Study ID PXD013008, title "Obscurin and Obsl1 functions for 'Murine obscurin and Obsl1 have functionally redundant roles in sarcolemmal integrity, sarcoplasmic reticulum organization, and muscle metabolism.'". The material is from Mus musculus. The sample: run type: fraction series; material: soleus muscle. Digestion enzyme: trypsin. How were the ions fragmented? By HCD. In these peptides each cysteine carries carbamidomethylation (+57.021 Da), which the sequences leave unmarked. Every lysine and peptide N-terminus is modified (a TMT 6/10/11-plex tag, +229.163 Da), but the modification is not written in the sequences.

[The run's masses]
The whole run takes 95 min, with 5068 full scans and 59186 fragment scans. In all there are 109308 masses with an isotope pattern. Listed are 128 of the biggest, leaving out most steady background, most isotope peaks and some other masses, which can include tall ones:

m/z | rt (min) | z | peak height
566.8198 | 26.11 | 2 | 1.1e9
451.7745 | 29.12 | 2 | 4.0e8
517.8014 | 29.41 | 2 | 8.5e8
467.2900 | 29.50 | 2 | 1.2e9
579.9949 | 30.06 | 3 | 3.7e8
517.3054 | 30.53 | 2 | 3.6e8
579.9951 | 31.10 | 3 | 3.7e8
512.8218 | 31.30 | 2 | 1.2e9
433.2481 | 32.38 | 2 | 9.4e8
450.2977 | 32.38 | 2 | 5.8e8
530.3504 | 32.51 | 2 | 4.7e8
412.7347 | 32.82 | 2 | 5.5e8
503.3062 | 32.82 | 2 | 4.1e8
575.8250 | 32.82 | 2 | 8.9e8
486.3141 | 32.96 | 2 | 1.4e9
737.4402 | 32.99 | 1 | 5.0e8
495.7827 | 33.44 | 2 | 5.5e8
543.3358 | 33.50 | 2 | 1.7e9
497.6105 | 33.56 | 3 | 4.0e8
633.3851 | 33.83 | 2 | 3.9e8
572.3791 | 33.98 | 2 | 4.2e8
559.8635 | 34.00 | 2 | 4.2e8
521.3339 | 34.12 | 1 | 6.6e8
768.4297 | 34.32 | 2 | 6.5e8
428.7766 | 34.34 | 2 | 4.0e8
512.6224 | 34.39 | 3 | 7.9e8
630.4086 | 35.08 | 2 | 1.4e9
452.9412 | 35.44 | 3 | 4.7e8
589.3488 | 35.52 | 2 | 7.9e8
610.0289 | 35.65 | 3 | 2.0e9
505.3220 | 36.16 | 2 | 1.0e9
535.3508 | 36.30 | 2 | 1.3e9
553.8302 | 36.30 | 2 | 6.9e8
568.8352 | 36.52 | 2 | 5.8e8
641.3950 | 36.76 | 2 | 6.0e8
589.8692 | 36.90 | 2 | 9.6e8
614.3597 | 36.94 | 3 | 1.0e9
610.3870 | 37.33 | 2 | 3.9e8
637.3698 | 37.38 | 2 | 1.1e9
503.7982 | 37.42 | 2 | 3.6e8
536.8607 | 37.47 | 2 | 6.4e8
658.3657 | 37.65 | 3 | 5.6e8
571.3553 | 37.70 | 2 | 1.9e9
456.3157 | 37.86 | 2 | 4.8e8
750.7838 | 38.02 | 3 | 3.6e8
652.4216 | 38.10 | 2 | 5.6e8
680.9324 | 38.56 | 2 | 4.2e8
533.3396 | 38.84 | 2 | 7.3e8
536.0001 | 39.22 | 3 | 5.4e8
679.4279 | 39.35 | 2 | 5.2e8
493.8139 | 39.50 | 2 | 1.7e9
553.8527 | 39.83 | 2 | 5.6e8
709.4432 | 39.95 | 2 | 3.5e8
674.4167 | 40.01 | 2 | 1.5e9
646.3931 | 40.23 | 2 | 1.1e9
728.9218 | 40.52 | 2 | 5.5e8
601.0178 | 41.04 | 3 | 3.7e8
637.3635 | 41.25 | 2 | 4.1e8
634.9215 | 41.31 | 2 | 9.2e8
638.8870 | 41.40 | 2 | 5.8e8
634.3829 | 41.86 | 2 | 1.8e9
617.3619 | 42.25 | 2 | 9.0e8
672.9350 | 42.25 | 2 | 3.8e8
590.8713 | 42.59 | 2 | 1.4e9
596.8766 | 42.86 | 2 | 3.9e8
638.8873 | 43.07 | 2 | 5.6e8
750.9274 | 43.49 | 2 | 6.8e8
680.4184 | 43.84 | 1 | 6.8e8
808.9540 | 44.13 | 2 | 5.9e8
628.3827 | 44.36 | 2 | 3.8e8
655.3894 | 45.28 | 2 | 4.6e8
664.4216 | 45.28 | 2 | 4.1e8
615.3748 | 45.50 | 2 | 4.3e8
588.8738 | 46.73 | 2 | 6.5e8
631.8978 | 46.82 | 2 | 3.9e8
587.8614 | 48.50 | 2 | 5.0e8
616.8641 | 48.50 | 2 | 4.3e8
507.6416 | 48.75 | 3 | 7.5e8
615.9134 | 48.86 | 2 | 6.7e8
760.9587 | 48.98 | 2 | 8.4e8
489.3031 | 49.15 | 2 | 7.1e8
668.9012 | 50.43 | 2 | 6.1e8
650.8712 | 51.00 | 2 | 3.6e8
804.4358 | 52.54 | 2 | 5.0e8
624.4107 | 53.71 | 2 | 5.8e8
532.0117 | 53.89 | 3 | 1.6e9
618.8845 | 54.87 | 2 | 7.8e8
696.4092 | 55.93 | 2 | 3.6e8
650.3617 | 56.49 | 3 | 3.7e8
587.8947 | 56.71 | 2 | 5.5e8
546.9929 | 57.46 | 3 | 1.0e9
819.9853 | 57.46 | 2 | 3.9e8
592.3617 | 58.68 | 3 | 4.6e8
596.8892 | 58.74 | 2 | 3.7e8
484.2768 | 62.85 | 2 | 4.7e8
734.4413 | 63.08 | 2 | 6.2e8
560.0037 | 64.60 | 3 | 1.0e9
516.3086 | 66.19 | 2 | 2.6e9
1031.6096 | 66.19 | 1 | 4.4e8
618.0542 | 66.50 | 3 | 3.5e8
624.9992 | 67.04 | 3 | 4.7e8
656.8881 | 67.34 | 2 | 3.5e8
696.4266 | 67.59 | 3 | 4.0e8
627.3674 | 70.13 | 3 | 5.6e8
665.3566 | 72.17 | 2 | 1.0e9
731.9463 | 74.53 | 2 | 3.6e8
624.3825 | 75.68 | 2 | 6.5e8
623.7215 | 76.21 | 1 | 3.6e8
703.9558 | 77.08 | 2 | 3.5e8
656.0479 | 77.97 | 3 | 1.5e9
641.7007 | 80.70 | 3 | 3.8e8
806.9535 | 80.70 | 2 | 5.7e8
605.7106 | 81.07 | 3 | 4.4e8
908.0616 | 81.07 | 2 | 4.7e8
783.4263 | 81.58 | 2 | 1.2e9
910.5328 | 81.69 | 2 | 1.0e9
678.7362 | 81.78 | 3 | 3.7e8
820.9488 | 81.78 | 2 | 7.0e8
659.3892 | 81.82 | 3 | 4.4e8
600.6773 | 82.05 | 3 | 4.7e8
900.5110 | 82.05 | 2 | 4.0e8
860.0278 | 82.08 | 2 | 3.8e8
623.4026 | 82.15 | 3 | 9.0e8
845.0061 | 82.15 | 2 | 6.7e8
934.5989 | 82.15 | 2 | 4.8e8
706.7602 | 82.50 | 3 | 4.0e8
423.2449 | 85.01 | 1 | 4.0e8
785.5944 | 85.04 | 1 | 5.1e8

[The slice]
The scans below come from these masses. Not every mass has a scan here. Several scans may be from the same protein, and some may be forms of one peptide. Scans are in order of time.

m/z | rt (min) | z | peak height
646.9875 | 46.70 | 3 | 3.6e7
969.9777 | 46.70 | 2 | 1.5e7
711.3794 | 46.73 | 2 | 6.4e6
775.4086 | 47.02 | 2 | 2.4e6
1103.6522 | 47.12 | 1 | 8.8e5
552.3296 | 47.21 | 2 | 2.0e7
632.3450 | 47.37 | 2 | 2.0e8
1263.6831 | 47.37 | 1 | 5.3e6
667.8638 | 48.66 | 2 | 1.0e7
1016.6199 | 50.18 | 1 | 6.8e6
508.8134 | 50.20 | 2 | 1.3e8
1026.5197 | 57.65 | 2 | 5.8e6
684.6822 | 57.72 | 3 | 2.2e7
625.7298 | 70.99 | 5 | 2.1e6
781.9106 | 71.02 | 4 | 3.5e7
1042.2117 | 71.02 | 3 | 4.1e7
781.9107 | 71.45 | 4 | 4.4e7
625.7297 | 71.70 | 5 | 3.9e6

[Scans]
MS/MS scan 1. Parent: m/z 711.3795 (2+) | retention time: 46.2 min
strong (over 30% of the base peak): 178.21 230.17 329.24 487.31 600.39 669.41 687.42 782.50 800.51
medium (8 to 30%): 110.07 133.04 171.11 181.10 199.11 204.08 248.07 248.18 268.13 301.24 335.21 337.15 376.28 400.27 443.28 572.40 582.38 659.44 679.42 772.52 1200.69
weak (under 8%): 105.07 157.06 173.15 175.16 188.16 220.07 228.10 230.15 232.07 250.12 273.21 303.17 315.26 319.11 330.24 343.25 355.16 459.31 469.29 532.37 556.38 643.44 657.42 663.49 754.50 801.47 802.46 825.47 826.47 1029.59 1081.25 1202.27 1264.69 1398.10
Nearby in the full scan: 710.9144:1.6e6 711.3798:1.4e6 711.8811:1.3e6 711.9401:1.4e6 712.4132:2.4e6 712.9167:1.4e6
Fragment matches: {"b1": 329.24, "b2": 400.27, "b3": 487.31, "b4": 600.39, "b5": 687.42, "b6": 800.51, "y3-18": 319.11, "b3-18": 469.29, "b4-18": 582.38, "b5-18": 669.41, "b6-18": 782.50, "a1": 301.24, "a3": 459.31, "a4": 572.40, "a6": 772.52, "internal PT-28": 171.11, "internal PT-18": 181.10, "internal PT": 199.11, "internal CA-28": 204.08, "internal SC-28": 220.07, "internal CA": 232.07, "internal SC": 248.07, "imm C(cam)": 133.04, "intact tag": 230.17}
Peptide call: VASISLPTSCAS
P(correct): 0.99
Lower-ranked matches: nothing close

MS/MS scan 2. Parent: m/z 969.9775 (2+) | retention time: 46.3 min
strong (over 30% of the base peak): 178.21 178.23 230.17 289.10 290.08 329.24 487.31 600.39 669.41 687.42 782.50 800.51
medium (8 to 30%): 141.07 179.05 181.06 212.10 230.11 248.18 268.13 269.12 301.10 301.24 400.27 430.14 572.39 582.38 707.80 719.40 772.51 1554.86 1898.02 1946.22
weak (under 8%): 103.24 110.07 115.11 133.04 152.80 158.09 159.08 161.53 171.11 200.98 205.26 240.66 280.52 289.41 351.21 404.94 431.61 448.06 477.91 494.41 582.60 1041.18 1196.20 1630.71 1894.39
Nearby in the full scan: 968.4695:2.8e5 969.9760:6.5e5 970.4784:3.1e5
Compared with scan 1, the neutral mass is about 517.20 Da heavier. The two peak together, so the shorter may have broken off the longer in the ion source. Shared peaks include scan 1's b1, b2, b3, b4, b5 and b6.
Fragment matches: {"y1": 179.05, "b1": 329.24, "b2": 400.27, "b3": 487.31, "b4": 600.39, "b5": 687.42, "b6": 800.51, "y2-18": 289.10, "y2-17": 290.08, "b4-18": 582.38, "b5-18": 669.41, "b6-18": 782.50, "a1": 301.24, "a4": 572.39, "a6": 772.51, "internal AS-18": 141.07, "internal AS": 159.08, "internal TQ-18": 212.10, "internal TQ": 230.11, "imm C(cam)": 133.04, "intact tag": 230.17}
Peptide call: VASISLPTSCASAGTQC
P(correct): 0.90
Lower-ranked matches: nothing close

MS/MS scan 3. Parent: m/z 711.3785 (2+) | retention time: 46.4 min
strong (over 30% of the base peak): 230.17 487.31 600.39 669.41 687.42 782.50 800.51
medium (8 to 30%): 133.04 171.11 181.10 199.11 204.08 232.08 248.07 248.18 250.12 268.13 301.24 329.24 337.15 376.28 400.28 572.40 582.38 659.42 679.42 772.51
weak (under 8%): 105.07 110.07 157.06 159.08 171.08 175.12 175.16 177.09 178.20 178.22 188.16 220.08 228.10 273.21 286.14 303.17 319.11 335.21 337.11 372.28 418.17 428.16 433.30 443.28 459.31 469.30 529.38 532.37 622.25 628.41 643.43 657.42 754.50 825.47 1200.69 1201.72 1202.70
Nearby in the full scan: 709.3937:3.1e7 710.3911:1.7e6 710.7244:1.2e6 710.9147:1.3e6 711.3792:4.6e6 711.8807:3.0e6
The same precursor as scan 1 and at about the same time. Shared peaks include scan 1's b1, b2, b3, b4, b5 and b6.
Fragment matches: {"y2": 177.09, "y3": 337.11, "y6": 622.25, "b1": 329.24, "b2": 400.28, "b3": 487.31, "b4": 600.39, "b5": 687.42, "b6": 800.51, "y2-18": 159.08, "y3-18": 319.11, "b3-18": 469.30, "b4-18": 582.38, "b5-18": 669.41, "b6-18": 782.50, "a1": 301.24, "a2": 372.28, "a3": 459.31, "a4": 572.40, "a5": 659.42, "a6": 772.51, "internal PT-28": 171.11, "internal PT-18": 181.10, "internal PT": 199.11, "internal CA-28": 204.08, "internal SC-28": 220.08, "internal CA": 232.08, "internal SC": 248.07, "internal PTS-18": 268.13, "internal PTS": 286.14, "imm C(cam)": 133.04, "intact tag": 230.17}
Peptide call: VASISLPTSCAS
P(correct): 0.99
Lower-ranked matches: nothing close

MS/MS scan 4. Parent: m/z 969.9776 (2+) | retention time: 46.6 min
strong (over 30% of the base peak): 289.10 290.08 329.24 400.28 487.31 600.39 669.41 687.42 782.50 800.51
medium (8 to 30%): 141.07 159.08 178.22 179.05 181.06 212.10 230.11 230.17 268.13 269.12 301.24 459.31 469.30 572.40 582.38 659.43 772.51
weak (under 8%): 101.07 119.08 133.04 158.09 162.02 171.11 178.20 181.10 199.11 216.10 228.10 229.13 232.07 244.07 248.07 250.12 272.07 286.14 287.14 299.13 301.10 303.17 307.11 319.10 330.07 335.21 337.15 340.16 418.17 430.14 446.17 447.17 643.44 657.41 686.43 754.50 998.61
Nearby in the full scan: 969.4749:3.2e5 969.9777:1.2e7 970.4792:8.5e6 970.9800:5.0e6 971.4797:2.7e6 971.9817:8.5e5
Same precursor as scan 2 and at about the same time. The peaks in common include that scan's b1, b2, b3, b4, b5, b6 and y1.
Fragment matches: {"y1": 179.05, "y2": 307.11, "b1": 329.24, "b2": 400.28, "b3": 487.31, "b4": 600.39, "b5": 687.42, "b6": 800.51, "b8": 998.61, "y2-18": 289.10, "y2-17": 290.08, "y4-18": 447.17, "b3-18": 469.30, "b4-18": 582.38, "b5-18": 669.41, "b6-18": 782.50, "a1": 301.24, "a3": 459.31, "a4": 572.40, "a5": 659.43, "a6": 772.51, "internal AS-18": 141.07, "internal AS": 159.08, "internal PT-28": 171.11, "internal PT-18": 181.10, "internal PT": 199.11, "internal TQ-18": 212.10, "internal SAG": 216.10, "internal TQ": 230.11, "internal CA": 232.07, "internal SC": 248.07, "internal PTS-18": 268.13, "internal GTQ-18": 269.12, "internal PTS": 286.14, "internal GTQ": 287.14, "internal SCA-18": 301.10, "internal SCA": 319.10, "internal PTSC": 446.17, "imm Q": 101.07, "imm C(cam)": 133.04, "intact tag": 230.17}
Peptide call: VASISLPTSCASAGTQC
P(correct): 0.99
Lower-ranked matches: nothing close

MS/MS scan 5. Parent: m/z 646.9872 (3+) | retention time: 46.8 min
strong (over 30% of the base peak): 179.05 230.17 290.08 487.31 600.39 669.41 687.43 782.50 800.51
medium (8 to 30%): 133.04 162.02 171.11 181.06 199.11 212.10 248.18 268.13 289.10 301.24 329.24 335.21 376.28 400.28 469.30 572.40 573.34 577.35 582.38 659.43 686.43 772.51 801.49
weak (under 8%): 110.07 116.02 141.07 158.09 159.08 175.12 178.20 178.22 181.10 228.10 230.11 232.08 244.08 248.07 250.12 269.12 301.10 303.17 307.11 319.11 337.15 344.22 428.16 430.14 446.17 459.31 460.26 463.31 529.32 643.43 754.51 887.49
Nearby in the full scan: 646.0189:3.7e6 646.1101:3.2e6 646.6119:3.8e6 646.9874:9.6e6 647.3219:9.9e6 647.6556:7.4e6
The same neutral mass as scan 2, at another charge. Recurring here: scan 2's b1, b2, b3, b4, b5, b6 and y1.
Fragment matches: {"y1": 179.05, "y2": 307.11, "b1": 329.24, "b2": 400.28, "b3": 487.31, "b4": 600.39, "b5": 687.43, "b6": 800.51, "y2-18": 289.10, "y2-17": 290.08, "b3-18": 469.30, "b4-18": 582.38, "b5-18": 669.41, "b6-18": 782.50, "a1": 301.24, "a3": 459.31, "a5": 659.43, "a6": 772.51, "internal AS-18": 141.07, "internal AS": 159.08, "internal PT-28": 171.11, "internal PT-18": 181.10, "internal PT": 199.11, "internal TQ-18": 212.10, "internal TQ": 230.11, "internal CA": 232.08, "internal SC": 248.07, "internal SCA-18": 301.10, "internal SCA": 319.11, "internal PTSC": 446.17, "imm C(cam)": 133.04, "intact tag": 230.17}
Peptide call: VASISLPTSCASAGTQC
P(correct): 0.99
Lower-ranked matches: nothing close

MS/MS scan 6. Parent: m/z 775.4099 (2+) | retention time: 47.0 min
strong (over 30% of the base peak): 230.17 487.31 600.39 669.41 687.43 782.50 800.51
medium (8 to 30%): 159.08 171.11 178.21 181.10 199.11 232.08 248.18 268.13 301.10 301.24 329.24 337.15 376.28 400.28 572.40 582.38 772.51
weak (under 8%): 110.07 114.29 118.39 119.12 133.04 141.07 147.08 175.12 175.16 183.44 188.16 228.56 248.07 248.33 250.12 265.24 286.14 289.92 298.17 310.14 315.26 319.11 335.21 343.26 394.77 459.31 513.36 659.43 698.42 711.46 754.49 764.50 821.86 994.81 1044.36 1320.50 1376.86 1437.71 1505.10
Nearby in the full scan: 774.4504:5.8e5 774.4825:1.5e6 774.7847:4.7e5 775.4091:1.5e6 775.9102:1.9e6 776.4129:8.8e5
Relative to scan 1, this peptide measures about 128.06 Da heavier. Recurring here: scan 1's b1, b2, b3, b4, b5 and b6.
Fragment matches: {"y2": 147.08, "b1": 329.24, "b2": 400.28, "b3": 487.31, "b4": 600.39, "b5": 687.43, "b6": 800.51, "b4-18": 582.38, "b5-18": 669.41, "b6-18": 782.50, "a1": 301.24, "a3": 459.31, "a4": 572.40, "a5": 659.43, "a6": 772.51, "internal AS-18": 141.07, "internal AS": 159.08, "internal PT-28": 171.11, "internal PT-18": 181.10, "internal PT": 199.11, "internal CA": 232.08, "internal SC": 248.07, "internal PTS-18": 268.13, "internal PTS": 286.14, "internal SCA-18": 301.10, "internal SCA": 319.11, "imm C(cam)": 133.04, "intact tag": 230.17}
Peptide call: VASISLPTSCASAG
P(correct): 0.99
Lower-ranked matches: nothing close

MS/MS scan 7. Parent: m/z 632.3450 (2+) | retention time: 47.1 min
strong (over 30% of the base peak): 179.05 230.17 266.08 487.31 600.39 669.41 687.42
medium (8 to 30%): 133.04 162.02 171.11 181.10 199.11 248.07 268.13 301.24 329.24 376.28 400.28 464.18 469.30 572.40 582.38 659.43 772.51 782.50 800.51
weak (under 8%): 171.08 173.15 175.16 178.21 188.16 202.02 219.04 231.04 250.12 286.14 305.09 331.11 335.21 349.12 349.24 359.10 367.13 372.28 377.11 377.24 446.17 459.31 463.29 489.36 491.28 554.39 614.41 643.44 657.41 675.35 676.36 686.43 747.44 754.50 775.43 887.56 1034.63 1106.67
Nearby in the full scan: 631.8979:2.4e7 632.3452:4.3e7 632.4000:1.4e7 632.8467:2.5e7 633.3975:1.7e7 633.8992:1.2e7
Against scan 3, the neutral mass is about 158.07 Da lighter. Recurring here: that scan's b1, b2, b3, b4, b5 and b6. Shifted by that mass: scan 3's y3 to 179.05 (y1 here), y6 to 464.18 (y4 here).
Fragment matches: {"y1": 179.05, "y2": 266.08, "y3": 367.13, "y4": 464.18, "b1": 329.24, "b2": 400.28, "b3": 487.31, "b4": 600.39, "b5": 687.42, "b6": 800.51, "y2-18": 248.07, "y3-18": 349.12, "y4-18": 446.17, "b3-18": 469.30, "b4-18": 582.38, "b5-18": 669.41, "b6-18": 782.50, "a1": 301.24, "a2": 372.28, "a3": 459.31, "a4": 572.40, "a5": 659.43, "a6": 772.51, "internal PT-28": 171.11, "internal PT-18": 181.10, "internal PT": 199.11, "internal PTS-18": 268.13, "internal PTS": 286.14, "imm C(cam)": 133.04, "intact tag": 230.17}
Peptide call: VASISLPTSC
P(correct): 0.99
Lower-ranked matches: nothing close

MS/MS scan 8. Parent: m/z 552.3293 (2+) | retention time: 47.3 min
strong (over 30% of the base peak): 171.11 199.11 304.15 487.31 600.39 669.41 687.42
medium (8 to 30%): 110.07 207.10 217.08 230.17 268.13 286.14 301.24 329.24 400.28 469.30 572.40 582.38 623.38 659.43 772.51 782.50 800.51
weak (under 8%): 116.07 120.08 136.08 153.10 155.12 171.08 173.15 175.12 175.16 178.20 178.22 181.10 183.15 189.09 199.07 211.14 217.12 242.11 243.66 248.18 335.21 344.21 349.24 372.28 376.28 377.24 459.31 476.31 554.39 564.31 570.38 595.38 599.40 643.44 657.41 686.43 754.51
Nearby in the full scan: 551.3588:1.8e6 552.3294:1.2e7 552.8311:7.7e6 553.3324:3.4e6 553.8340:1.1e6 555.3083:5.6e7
Against scan 7, the neutral mass is about 160.03 Da lighter. The peaks in common include that scan's b1, b2, b3, b4, b5 and b6. Shifted by that mass: scan 7's y3 to 207.10 (y2 here), y4 to 304.15 (y3 here).
Fragment matches: {"y2": 207.10, "y3": 304.15, "b1": 329.24, "b2": 400.28, "b3": 487.31, "b4": 600.39, "b5": 687.42, "b6": 800.51, "y2-18": 189.09, "y3-18": 286.14, "b3-18": 469.30, "b4-18": 582.38, "b5-18": 669.41, "b6-18": 782.50, "a1": 301.24, "a2": 372.28, "a3": 459.31, "a4": 572.40, "a5": 659.43, "a6": 772.51, "internal PT-28": 171.11, "internal PT-18": 181.10, "internal LP-28": 183.15, "internal PT": 199.11, "internal LP": 211.14, "intact tag": 230.17}
Peptide call: VASISLPTS
P(correct): 0.99
Lower-ranked matches: nothing close

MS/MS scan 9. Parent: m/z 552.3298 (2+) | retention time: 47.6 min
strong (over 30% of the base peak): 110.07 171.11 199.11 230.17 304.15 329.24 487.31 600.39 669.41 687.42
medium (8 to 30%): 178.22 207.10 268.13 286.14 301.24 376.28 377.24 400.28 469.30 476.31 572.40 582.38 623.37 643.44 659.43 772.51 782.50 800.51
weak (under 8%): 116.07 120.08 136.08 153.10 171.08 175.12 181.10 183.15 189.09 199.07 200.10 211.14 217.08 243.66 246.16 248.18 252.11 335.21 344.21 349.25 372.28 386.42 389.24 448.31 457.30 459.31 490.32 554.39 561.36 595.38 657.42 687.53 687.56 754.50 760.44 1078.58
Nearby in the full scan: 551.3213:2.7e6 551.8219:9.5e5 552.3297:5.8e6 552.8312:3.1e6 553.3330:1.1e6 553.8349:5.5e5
Same precursor as scan 8 and at about the same time. Shared peaks include that scan's b1, b2, b3, b4, b5, b6, y2 and y3.
Fragment matches: {"y2": 207.10, "y3": 304.15, "b1": 329.24, "b2": 400.28, "b3": 487.31, "b4": 600.39, "b5": 687.42, "b6": 800.51, "y2-18": 189.09, "y3-18": 286.14, "b3-18": 469.30, "b4-18": 582.38, "b5-18": 669.41, "b6-18": 782.50, "a1": 301.24, "a2": 372.28, "a3": 459.31, "a4": 572.40, "a5": 659.43, "a6": 772.51, "internal PT-28": 171.11, "internal PT-18": 181.10, "internal LP-28": 183.15, "internal PT": 199.11, "internal LP": 211.14, "intact tag": 230.17}
Peptide call: VASISLPTS
P(correct): 0.99
Lower-ranked matches: nothing close

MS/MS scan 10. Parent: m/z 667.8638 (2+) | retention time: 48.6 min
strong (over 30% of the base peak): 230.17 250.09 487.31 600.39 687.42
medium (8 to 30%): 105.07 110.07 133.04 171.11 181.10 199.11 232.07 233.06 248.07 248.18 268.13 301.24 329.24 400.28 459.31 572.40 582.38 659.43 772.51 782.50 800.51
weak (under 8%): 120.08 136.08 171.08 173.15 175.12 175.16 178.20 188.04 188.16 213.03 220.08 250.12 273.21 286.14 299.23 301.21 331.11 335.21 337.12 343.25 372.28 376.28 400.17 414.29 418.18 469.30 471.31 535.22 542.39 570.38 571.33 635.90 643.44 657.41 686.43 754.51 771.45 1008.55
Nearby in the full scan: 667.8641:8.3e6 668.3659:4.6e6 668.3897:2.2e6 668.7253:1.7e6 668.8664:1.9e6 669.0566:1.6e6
Relative to scan 7, this peptide measures about 71.04 Da heavier. Shared peaks include that scan's b1, b2, b3, b4, b5 and b6. Shifted by that mass: that scan's y1 to 250.09 (y2 here), y2 to 337.12 (y3 here), y4 to 535.22 (y5 here).
Fragment matches: {"y2": 250.09, "y3": 337.12, "y5": 535.22, "b1": 329.24, "b2": 400.28, "b3": 487.31, "b4": 600.39, "b5": 687.42, "b6": 800.51, "y2-18": 232.07, "b3-18": 469.30, "b4-18": 582.38, "b6-18": 782.50, "a1": 301.24, "a2": 372.28, "a3": 459.31, "a4": 572.40, "a5": 659.43, "a6": 772.51, "internal PT-28": 171.11, "internal PT-18": 181.10, "internal PT": 199.11, "internal SC-28": 220.08, "internal SC": 248.07, "internal PTS-18": 268.13, "internal PTS": 286.14, "imm C(cam)": 133.04, "intact tag": 230.17}
Peptide call: VASISLPTSCA
P(correct): 0.99
Lower-ranked matches: nothing close

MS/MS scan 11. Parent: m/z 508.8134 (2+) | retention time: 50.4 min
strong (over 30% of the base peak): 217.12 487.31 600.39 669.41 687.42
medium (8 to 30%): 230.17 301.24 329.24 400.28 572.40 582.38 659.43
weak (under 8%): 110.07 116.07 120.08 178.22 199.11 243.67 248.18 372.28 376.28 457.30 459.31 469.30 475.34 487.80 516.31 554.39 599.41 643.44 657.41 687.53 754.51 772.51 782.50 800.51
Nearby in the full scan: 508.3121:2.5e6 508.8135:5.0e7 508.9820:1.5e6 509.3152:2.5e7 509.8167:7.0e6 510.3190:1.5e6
Against scan 8, the neutral mass is about 87.03 Da lighter. The peaks in common include scan 8's b1, b2, b3, b4, b5 and b6. Shifted by that mass: scan 8's y3 to 217.12 (y2 here).
Fragment matches: {"y2": 217.12, "b1": 329.24, "b2": 400.28, "b3": 487.31, "b4": 600.39, "b5": 687.42, "b6": 800.51, "y2-18": 199.11, "b3-18": 469.30, "b4-18": 582.38, "b5-18": 669.41, "b6-18": 782.50, "a1": 301.24, "a2": 372.28, "a3": 459.31, "a4": 572.40, "a5": 659.43, "a6": 772.51, "intact tag": 230.17}
Peptide call: VASISLPT
P(correct): 0.99
Lower-ranked matches: nothing close

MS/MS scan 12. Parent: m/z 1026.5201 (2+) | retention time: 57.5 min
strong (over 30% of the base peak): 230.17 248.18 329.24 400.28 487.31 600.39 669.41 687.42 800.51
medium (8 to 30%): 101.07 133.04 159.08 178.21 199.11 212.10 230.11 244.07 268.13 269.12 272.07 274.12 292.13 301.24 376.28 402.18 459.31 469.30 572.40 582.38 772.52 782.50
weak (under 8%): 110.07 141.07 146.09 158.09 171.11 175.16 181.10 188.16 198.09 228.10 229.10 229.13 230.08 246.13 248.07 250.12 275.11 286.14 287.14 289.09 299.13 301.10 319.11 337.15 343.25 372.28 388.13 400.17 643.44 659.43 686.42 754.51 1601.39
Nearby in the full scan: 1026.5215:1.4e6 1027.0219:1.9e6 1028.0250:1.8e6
Relative to scan 4, the neutral mass is about 113.08 Da heavier. The peaks in common include that scan's b1, b2, b3, b4, b5 and b6. Shifted by that mass: scan 4's y1 to 292.13 (y2 here).
Fragment matches: {"y2": 292.13, "b1": 329.24, "b2": 400.28, "b3": 487.31, "b4": 600.39, "b5": 687.42, "b6": 800.51, "y2-18": 274.12, "y3-18": 402.18, "b3-18": 469.30, "b4-18": 582.38, "b5-18": 669.41, "b6-18": 782.50, "a1": 301.24, "a2": 372.28, "a3": 459.31, "a4": 572.40, "a5": 659.43, "internal AS-18": 141.07, "internal AS": 159.08, "internal PT-28": 171.11, "internal PT-18": 181.10, "internal PT": 199.11, "internal TQ-18": 212.10, "internal TQ": 230.11, "internal SC": 248.07, "internal PTS-18": 268.13, "internal GTQ-18": 269.12, "internal PTS": 286.14, "internal GTQ": 287.14, "internal QC": 289.09, "internal SCA-18": 301.10, "internal SCA": 319.11, "imm Q": 101.07, "imm C(cam)": 133.04, "intact tag": 230.17}
Peptide call: VASISLPTSCASAGTQCL
P(correct): 0.90
Lower-ranked matches: nothing close

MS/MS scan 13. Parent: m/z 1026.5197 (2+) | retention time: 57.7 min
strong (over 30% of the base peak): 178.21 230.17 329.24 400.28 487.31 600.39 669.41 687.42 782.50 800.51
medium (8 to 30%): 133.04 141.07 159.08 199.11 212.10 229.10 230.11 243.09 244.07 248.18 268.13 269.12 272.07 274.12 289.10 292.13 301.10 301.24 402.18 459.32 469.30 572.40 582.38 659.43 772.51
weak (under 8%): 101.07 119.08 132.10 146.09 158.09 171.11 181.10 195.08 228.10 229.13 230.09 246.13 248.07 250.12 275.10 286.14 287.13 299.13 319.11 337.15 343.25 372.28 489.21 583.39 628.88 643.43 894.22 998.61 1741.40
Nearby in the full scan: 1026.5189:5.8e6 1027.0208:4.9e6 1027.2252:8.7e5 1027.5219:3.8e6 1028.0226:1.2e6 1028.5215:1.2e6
Same precursor as scan 12 and at about the same time. Recurring here: scan 12's b1, b2, b3, b4, b5, b6 and y2.
Fragment matches: {"y1": 132.10, "y2": 292.13, "b1": 329.24, "b2": 400.28, "b3": 487.31, "b4": 600.39, "b5": 687.42, "b6": 800.51, "b8": 998.61, "y2-18": 274.12, "y3-18": 402.18, "b3-18": 469.30, "b4-18": 582.38, "b5-18": 669.41, "b6-18": 782.50, "a1": 301.24, "a2": 372.28, "a3": 459.32, "a4": 572.40, "a5": 659.43, "a6": 772.51, "internal AS-18": 141.07, "internal AS": 159.08, "internal PT-28": 171.11, "internal PT-18": 181.10, "internal PT": 199.11, "internal TQ-18": 212.10, "internal TQ": 230.11, "internal SC": 248.07, "internal GTQ-18": 269.12, "internal GTQ": 287.13, "internal QC": 289.10, "internal SCA-18": 301.10, "internal SCA": 319.11, "imm Q": 101.07, "imm C(cam)": 133.04, "intact tag": 230.17}
Peptide call: VASISLPTSCASAGTQCL
P(correct): 0.99
Lower-ranked matches: nothing close

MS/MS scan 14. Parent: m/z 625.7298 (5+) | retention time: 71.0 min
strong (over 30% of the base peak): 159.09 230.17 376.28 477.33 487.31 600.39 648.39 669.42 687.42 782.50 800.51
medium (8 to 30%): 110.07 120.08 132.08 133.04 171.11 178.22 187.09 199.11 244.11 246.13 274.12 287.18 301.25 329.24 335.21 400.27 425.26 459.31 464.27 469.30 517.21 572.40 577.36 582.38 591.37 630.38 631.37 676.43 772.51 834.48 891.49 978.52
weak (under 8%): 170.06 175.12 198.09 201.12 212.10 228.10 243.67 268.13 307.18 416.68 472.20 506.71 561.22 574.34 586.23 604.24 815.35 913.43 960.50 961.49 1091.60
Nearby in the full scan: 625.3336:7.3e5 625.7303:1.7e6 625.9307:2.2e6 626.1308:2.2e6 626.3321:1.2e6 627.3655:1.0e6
Against scan 12, this peptide measures about 1072.59 Da heavier. The peaks in common include that scan's b1, b2, b3, b4, b5 and b6.
Fragment matches: {"y1": 376.28, "y2": 477.33, "y3": 591.37, "y4": 648.39, "y5": 834.48, "y6": 891.49, "y7": 978.52, "y8": 1091.60, "b1": 329.24, "b2": 400.27, "b3": 487.31, "b4": 600.39, "b5": 687.42, "b6": 800.51, "y3-17": 574.34, "y3-18^2+": 287.18, "y4-18": 630.38, "y7-17": 961.49, "b3-18": 469.30, "b4-18": 582.38, "b5-18": 669.42, "b6-18": 782.50, "a1": 301.25, "a3": 459.31, "a4": 572.40, "a6": 772.51, "internal PT-28": 171.11, "internal PT": 199.11, "internal SI": 201.12, "internal GW": 244.11, "internal CL-28": 246.13, "internal CL": 274.12, "internal PTSCA": 517.21, "internal PTSCAS": 604.24, "imm C(cam)": 133.04, "imm W": 159.09, "intact tag": 230.17}
Peptide call: VASISLPTSCASAGTQCLISGWGNTK
P(correct): 0.99
Lower-ranked matches: nothing close

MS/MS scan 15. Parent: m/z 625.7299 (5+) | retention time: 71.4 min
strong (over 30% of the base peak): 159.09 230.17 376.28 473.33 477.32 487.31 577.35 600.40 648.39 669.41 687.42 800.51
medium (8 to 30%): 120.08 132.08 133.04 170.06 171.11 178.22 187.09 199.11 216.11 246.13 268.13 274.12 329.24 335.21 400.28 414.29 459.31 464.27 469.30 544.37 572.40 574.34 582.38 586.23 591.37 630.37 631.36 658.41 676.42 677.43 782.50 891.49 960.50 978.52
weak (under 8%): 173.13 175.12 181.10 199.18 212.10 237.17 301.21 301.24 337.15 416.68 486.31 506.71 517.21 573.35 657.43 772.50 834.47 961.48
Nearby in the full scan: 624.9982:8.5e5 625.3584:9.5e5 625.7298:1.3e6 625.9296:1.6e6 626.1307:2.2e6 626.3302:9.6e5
The same precursor as scan 14 and at about the same time. Recurring here: that scan's b6, y1, y2, y3, y4, y5, y6 and y7.
Fragment matches: {"y1": 376.28, "y2": 477.32, "y3": 591.37, "y4": 648.39, "y5": 834.47, "y6": 891.49, "y7": 978.52, "b1": 329.24, "b2": 400.28, "b3": 487.31, "b4": 600.40, "b5": 687.42, "b6": 800.51, "y3-17": 574.34, "y4-18": 630.37, "y4-17": 631.36, "y7-18": 960.50, "b3-18": 469.30, "b4-18": 582.38, "b5-18": 669.41, "b6-18": 782.50, "a1": 301.24, "a3": 459.31, "a4": 572.40, "internal PT-28": 171.11, "internal PT-18": 181.10, "internal PT": 199.11, "internal CL-28": 246.13, "internal CL": 274.12, "internal PTSCA": 517.21, "imm C(cam)": 133.04, "imm W": 159.09, "intact tag": 230.17}
Peptide call: VASISLPTSCASAGTQCLISGWGNTK
P(correct): 0.99
Lower-ranked matches: nothing close

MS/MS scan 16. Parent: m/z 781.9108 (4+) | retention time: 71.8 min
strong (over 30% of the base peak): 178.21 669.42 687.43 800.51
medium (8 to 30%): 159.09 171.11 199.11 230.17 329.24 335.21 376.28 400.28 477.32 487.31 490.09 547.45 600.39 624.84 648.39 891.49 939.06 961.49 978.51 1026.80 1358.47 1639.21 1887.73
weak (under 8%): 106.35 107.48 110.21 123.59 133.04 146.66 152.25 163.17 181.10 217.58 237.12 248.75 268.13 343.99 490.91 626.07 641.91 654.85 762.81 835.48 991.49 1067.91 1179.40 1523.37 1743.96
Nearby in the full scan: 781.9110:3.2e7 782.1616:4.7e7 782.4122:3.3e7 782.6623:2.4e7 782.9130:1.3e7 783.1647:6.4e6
The same neutral mass as scan 15, at another charge and at about the same time. The peaks in common include that scan's b4, b5, b6, y1, y2, y4, y6 and y7.
Fragment matches: {"y1": 376.28, "y2": 477.32, "y4": 648.39, "y6": 891.49, "y7": 978.51, "b1": 329.24, "b2": 400.28, "b3": 487.31, "b4": 600.39, "b5": 687.43, "b6": 800.51, "y7-17": 961.49, "b5-18": 669.42, "internal PT-28": 171.11, "internal PT-18": 181.10, "internal PT": 199.11, "imm C(cam)": 133.04, "imm W": 159.09, "intact tag": 230.17}
Peptide call: VASISLPTSCASAGTQCLISGWGNTK
P(correct): 0.90
Lower-ranked matches: nothing close

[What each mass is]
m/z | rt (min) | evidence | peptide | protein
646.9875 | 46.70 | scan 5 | VASISLPTSCASAGTQC | PRSS1 of Bos taurus, a contaminant
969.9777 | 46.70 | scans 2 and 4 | VASISLPTSCASAGTQC | PRSS1 of Bos taurus, a contaminant
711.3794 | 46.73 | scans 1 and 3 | VASISLPTSCAS | PRSS1 of Bos taurus, a contaminant
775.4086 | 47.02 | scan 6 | VASISLPTSCASAG | PRSS1 of Bos taurus, a contaminant
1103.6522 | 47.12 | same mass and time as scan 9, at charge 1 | VASISLPTS | PRSS1 of Bos taurus, a contaminant
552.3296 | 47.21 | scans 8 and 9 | VASISLPTS | PRSS1 of Bos taurus, a contaminant
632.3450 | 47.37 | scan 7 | VASISLPTSC | PRSS1 of Bos taurus, a contaminant
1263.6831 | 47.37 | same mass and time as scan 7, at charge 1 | VASISLPTSC | PRSS1 of Bos taurus, a contaminant
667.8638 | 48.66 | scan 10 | VASISLPTSCA | PRSS1 of Bos taurus, a contaminant
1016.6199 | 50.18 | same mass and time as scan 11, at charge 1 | VASISLPT | PRSS1 of Bos taurus, a contaminant
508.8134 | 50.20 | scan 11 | VASISLPT | PRSS1 of Bos taurus, a contaminant
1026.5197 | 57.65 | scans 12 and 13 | VASISLPTSCASAGTQCL | PRSS1 of Bos taurus, a contaminant
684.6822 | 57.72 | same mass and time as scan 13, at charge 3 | VASISLPTSCASAGTQCL | PRSS1 of Bos taurus, a contaminant
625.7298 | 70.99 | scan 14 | VASISLPTSCASAGTQCLISGWGNTK | PRSS1 of Bos taurus, a contaminant
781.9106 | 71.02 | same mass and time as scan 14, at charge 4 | VASISLPTSCASAGTQCLISGWGNTK | PRSS1 of Bos taurus, a contaminant
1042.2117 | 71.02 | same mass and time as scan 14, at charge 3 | VASISLPTSCASAGTQCLISGWGNTK | PRSS1 of Bos taurus, a contaminant
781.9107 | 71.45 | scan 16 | VASISLPTSCASAGTQCLISGWGNTK | PRSS1 of Bos taurus, a contaminant
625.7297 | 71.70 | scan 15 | VASISLPTSCASAGTQCLISGWGNTK | PRSS1 of Bos taurus, a contaminant

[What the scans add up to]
- Scans 1, 2, 3, 4, 5, 6, 7, 8, 9, 10, 11, 12, 13, 14, 15 and 16: 9 peptides of Serine protease 1 (PRSS1, P00760, Bos taurus), a common contaminant. These scans cover residues 123-148 of its 246 residues.